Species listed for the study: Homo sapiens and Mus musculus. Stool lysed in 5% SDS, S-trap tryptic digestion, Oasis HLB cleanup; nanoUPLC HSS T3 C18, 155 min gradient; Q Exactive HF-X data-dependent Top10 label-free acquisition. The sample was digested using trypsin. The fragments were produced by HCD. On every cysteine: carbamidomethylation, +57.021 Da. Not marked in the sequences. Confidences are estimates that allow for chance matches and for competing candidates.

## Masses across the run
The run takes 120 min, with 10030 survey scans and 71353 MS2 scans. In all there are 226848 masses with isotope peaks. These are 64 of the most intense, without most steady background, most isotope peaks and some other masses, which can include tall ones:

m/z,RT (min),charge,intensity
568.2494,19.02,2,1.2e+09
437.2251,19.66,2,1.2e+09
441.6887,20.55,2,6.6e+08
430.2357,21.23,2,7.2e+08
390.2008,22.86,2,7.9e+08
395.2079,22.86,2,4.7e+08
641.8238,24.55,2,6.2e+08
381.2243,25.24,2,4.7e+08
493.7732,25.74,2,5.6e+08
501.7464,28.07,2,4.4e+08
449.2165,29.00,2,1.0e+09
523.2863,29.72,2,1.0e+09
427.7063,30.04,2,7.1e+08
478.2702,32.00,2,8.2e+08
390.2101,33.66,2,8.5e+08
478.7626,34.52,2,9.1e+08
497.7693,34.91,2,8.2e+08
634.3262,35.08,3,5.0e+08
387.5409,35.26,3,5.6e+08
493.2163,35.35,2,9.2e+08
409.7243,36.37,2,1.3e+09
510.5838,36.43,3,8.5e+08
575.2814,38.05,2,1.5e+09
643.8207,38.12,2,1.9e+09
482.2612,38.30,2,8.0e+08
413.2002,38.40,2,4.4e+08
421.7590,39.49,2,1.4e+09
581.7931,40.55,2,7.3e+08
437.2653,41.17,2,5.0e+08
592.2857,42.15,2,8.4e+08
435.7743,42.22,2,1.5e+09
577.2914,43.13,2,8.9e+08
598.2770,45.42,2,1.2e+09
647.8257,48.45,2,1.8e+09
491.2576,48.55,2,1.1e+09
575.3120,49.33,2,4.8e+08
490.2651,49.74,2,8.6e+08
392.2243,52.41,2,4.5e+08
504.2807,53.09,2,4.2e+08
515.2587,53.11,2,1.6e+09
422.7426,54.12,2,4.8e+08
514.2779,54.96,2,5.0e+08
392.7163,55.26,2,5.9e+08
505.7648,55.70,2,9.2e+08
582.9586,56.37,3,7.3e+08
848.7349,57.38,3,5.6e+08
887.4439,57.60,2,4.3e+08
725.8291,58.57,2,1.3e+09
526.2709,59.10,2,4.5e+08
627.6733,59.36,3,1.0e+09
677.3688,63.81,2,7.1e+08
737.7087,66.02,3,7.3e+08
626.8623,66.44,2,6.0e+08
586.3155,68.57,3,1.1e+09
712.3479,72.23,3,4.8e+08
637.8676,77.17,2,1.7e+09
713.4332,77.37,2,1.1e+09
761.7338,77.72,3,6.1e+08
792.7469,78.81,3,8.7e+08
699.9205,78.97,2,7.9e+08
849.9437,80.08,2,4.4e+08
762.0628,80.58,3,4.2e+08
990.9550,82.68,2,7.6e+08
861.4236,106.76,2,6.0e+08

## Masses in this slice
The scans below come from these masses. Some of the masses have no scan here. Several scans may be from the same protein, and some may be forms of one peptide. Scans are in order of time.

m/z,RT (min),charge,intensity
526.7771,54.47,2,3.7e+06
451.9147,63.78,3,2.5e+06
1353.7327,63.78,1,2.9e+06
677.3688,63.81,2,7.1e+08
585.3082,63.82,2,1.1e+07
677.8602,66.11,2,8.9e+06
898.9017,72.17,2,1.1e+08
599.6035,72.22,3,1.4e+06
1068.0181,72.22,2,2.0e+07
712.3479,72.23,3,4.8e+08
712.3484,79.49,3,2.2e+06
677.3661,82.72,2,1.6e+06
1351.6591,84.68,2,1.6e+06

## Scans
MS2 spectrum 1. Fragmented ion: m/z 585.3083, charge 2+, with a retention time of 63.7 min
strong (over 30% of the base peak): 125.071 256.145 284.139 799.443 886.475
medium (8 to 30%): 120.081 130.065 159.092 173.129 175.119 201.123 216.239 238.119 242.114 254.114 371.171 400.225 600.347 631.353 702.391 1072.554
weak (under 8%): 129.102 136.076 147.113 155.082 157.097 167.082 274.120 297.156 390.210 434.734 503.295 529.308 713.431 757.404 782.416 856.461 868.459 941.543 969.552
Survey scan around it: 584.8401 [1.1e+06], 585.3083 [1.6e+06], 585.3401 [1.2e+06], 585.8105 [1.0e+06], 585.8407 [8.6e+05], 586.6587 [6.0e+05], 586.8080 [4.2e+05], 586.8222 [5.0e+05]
Peptide: PWSPAQINTR
Confidence: 0.99
From: Pancreatic triacylglycerol lipase (Pnlip, Q6P8U6, Mus musculus)
Matched peaks: {"175.119": "y(1)", "390.210": "y(3)", "503.295": "y(4)", "631.353": "y(5)", "702.391": "y(6)", "799.443": "y(7)", "400.225": "y(7)^2", "886.475": "y(8)", "1072.554": "y(9)", "284.139": "b(2)", "371.171": "b(3)", "782.416": "y(7)-NH3", "868.459": "y(8)-H2O", "434.734": "y(8)-H2O^2", "256.145": "a(2)", "274.120": "int. WS", "297.156": "int. PAQ", "159.092": "imm(W)"}

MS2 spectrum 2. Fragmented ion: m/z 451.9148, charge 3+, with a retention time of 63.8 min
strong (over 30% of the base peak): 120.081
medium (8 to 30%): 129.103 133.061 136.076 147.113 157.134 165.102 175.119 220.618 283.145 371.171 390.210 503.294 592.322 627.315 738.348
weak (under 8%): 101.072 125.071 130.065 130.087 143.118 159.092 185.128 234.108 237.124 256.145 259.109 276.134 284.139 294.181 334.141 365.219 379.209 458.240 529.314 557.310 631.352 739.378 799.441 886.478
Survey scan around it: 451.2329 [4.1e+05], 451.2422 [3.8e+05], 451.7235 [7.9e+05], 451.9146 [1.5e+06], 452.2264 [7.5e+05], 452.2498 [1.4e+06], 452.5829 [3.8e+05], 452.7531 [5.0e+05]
Relative to scan 1, the neutral mass is about 184.12 Da heavier. The peaks in common include that scan's y(1), y(3), y(4), y(5), y(7) and y(8).
Peptide: ALPWSPAQINTR
Confidence: 0.99
From: Pancreatic triacylglycerol lipase (Pnlip, Q6P8U6, Mus musculus)
Matched peaks: {"175.119": "y(1)", "390.210": "y(3)", "503.294": "y(4)", "631.352": "y(5)", "799.441": "y(7)", "886.478": "y(8)", "185.128": "b(2)", "157.134": "a(2)", "101.072": "imm(Q)", "159.092": "imm(W)"}

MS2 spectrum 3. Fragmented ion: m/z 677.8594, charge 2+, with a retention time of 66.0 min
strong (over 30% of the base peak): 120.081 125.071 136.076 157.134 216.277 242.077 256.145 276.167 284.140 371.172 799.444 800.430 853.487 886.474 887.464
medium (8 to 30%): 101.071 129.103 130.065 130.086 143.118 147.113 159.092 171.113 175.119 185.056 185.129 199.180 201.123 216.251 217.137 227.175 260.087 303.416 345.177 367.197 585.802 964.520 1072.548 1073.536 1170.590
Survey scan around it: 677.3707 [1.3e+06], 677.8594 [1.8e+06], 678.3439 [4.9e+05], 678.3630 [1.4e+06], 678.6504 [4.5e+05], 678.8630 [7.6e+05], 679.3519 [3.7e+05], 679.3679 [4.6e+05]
Relative to scan 2, the neutral mass is about 0.98 Da heavier. Recurring here: scan 2's b(2) and y(1). Shifted by that mass: that scan's y(7) to 800.430, y(8) to 887.464.
Peptide: ALPWSPAQIN[+0.9840]TR
Confidence: 0.95
From: Pancreatic triacylglycerol lipase (Pnlip, Q6P8U6, Mus musculus)
Matched peaks: {"175.119": "y(1)", "276.167": "y(2)", "800.430": "y(7)", "887.464": "y(8)", "1073.536": "y(9)", "1170.590": "y(10)", "585.802": "y(10)^2", "185.129": "b(2)", "964.520": "b(9)", "157.134": "a(2)", "371.172": "int. PWS", "101.071": "imm(Q)", "159.092": "imm(W)"}

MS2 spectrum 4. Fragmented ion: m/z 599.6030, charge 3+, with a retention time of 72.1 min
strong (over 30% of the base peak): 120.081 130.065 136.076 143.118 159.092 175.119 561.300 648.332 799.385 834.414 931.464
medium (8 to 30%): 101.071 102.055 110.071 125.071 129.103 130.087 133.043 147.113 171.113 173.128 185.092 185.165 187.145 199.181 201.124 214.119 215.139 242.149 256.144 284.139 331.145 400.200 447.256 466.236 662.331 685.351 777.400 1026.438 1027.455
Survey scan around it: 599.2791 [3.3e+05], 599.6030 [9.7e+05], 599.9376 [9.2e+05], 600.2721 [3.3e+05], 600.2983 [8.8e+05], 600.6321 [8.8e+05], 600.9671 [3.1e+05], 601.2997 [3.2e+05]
Peptide: LGCFSDDAPWSGTLDR
Confidence: 0.90
From: Pancreatic triacylglycerol lipase (Pnlip, Q6P8U6, Mus musculus)
Matched peaks: {"175.119": "y(1)", "561.300": "y(5)", "648.332": "y(6)", "834.414": "y(7)", "931.464": "y(8)", "466.236": "y(8)^2", "171.113": "b(2)", "331.145": "b(3)", "143.118": "a(2)", "187.145": "int. TL-CO", "215.139": "int. TL", "256.144": "int. PW-CO", "284.139": "int. PW", "120.081": "imm(F)", "133.043": "imm(C(cam))", "159.092": "imm(W)"}

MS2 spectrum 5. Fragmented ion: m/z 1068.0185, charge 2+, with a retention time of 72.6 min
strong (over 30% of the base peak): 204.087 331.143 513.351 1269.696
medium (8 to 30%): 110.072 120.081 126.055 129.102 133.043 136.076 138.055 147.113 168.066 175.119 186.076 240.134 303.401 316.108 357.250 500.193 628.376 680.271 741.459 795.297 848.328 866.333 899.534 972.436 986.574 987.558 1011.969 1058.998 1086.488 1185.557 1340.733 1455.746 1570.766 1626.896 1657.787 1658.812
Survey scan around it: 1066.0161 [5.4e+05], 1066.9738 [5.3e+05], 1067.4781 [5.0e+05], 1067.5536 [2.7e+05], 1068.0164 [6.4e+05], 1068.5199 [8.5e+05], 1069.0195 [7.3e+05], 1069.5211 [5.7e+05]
Relative to scan 4, this peptide measures about 338.24 Da heavier. The peaks in common include scan 4's b(3). Moved by the same mass: that scan's y(1) to 513.351 (y(4) here), y(5) to 899.534 (y(8) here), y(6) to 986.574 (y(9) here), y(8) to 1269.696 (y(11) here).
Peptide: LGCFSDDAPWSGTLDRPLK
Confidence: 0.99
From: Pancreatic triacylglycerol lipase (Pnlip, Q6P8U6, Mus musculus)
Matched peaks: {"147.113": "y(1)", "357.250": "y(3)", "513.351": "y(4)", "628.376": "y(5)", "741.459": "y(6)", "899.534": "y(8)", "986.574": "y(9)", "1269.696": "y(11)", "1340.733": "y(12)", "1455.746": "y(13)", "331.143": "b(3)", "680.271": "b(6)", "795.297": "b(7)", "866.333": "b(8)", "129.102": "y(1)-H2O", "848.328": "b(8)-H2O", "1058.998": "precursor-H2O^2", "120.081": "imm(F)", "133.043": "imm(C(cam))"}

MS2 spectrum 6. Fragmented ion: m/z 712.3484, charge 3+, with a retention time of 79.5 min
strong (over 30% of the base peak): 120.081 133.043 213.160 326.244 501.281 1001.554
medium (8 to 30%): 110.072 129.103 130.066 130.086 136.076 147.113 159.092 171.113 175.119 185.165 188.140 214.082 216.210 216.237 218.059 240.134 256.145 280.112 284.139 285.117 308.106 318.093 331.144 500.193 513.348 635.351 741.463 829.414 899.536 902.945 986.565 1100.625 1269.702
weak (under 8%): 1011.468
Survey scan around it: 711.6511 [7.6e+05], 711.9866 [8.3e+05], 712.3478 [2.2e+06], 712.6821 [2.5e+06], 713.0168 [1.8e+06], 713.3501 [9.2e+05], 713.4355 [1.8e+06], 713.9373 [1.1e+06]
The same neutral mass as scan 5, at another charge, but 7 min later. Shared peaks include scan 5's b(3), y(1), y(4), y(6), y(8), y(9) and y(11).
Peptide: LGCFSDDAPWSGTLDRPLK
Confidence: 0.99
From: Pancreatic triacylglycerol lipase (Pnlip, Q6P8U6, Mus musculus)
Matched peaks: {"147.113": "y(1)", "513.348": "y(4)", "741.463": "y(6)", "899.536": "y(8)", "986.565": "y(9)", "1269.702": "y(11)", "635.351": "y(11)^2", "829.414": "y(15)^2", "902.945": "y(16)^2", "1011.468": "y(18)^2", "171.113": "b(2)", "331.144": "b(3)", "129.103": "y(1)-H2O", "130.086": "y(1)-NH3", "318.093": "int. SDD", "120.081": "imm(F)", "133.043": "imm(C(cam))", "159.092": "imm(W)"}

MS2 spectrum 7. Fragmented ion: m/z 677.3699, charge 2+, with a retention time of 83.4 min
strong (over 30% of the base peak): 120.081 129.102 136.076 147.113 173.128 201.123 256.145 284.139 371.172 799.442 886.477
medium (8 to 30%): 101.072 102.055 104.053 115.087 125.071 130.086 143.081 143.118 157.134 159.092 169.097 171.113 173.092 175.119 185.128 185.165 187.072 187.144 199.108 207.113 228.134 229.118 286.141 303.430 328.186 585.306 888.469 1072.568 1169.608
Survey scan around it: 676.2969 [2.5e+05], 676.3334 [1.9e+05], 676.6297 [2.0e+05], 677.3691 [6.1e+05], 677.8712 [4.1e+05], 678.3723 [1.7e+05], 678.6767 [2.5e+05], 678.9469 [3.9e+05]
The same neutral mass as scan 2, at another charge, but 20 min later. Shared peaks include scan 2's b(2), y(1), y(7) and y(8).
Peptide: ALPWSPAQINTR
Confidence: 0.90
From: Pancreatic triacylglycerol lipase (Pnlip, Q6P8U6, Mus musculus)
Matched peaks: {"175.119": "y(1)", "799.442": "y(7)", "886.477": "y(8)", "1169.608": "y(10)", "585.306": "y(10)^2", "185.128": "b(2)", "157.134": "a(2)", "371.172": "int. PWS", "101.072": "imm(Q)", "159.092": "imm(W)"}

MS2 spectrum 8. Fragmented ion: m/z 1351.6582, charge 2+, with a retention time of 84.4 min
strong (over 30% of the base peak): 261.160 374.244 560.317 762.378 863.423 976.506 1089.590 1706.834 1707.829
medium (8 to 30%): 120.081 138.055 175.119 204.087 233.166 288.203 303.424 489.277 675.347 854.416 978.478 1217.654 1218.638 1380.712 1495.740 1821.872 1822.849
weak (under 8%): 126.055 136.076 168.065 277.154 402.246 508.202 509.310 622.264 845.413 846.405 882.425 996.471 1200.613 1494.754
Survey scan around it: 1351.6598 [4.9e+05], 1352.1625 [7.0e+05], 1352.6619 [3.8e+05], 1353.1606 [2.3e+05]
Peptide: FLLYTN[+0.9840]ENPDNYQLITSDASNIR
Confidence: 0.55
Alternative assignments: FLLYTNENPDN[+0.9840]YQLITSDASNIR (confidence 0.20); FLLYTNEN[+0.9840]PDNYQLITSDASNIR (confidence 0.20)
Positional isomers that this scan does not fully resolve.
From: Pancreatic triacylglycerol lipase (Pnlip, Q6P8U6, Mus musculus)
Matched peaks for the leading candidate: {"175.119": "y(1)", "288.203": "y(2)", "402.246": "y(3)", "489.277": "y(4)", "560.317": "y(5)", "675.347": "y(6)", "762.378": "y(7)", "863.423": "y(8)", "976.506": "y(9)", "1089.590": "y(10)", "1217.654": "y(11)", "1380.712": "y(12)", "1494.754": "y(13)", "1706.834": "y(15)", "261.160": "b(2)", "374.244": "b(3)", "882.425": "b(7)", "996.471": "b(8)", "845.413": "y(8)-H2O", "1200.613": "y(11)-NH3", "1821.872": "b(15)-H2O", "1822.849": "b(15)-NH3", "233.166": "a(2)", "277.154": "int. LY", "120.081": "imm(F)", "136.076": "imm(Y)", "1707.829": "y(15)+i"}

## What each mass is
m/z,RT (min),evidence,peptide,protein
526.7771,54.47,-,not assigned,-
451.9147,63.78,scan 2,ALPWSPAQINTR,Pnlip
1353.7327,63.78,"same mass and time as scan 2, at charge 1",ALPWSPAQINTR,Pnlip
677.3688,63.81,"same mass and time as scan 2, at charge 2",ALPWSPAQINTR,Pnlip
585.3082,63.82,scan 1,PWSPAQINTR,Pnlip
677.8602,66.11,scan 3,ALPWSPAQIN[+0.9840]TR,Pnlip
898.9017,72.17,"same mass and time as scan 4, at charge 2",LGCFSDDAPWSGTLDR,Pnlip
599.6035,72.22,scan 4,LGCFSDDAPWSGTLDR,Pnlip
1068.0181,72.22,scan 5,LGCFSDDAPWSGTLDRPLK,Pnlip
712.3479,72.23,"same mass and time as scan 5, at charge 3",LGCFSDDAPWSGTLDRPLK,Pnlip
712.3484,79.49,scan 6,LGCFSDDAPWSGTLDRPLK,Pnlip
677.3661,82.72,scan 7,ALPWSPAQINTR,Pnlip
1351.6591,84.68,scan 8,FLLYTN[+0.9840]ENPDNYQLITSDASNIR (site uncertain),Pnlip

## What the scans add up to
- Scans 1, 2, 3, 4, 5, 6, 7 and 8: 5 peptides of Pancreatic triacylglycerol lipase (Pnlip, Q6P8U6, Mus musculus). These scans cover residues 24-77 of its 465 residues.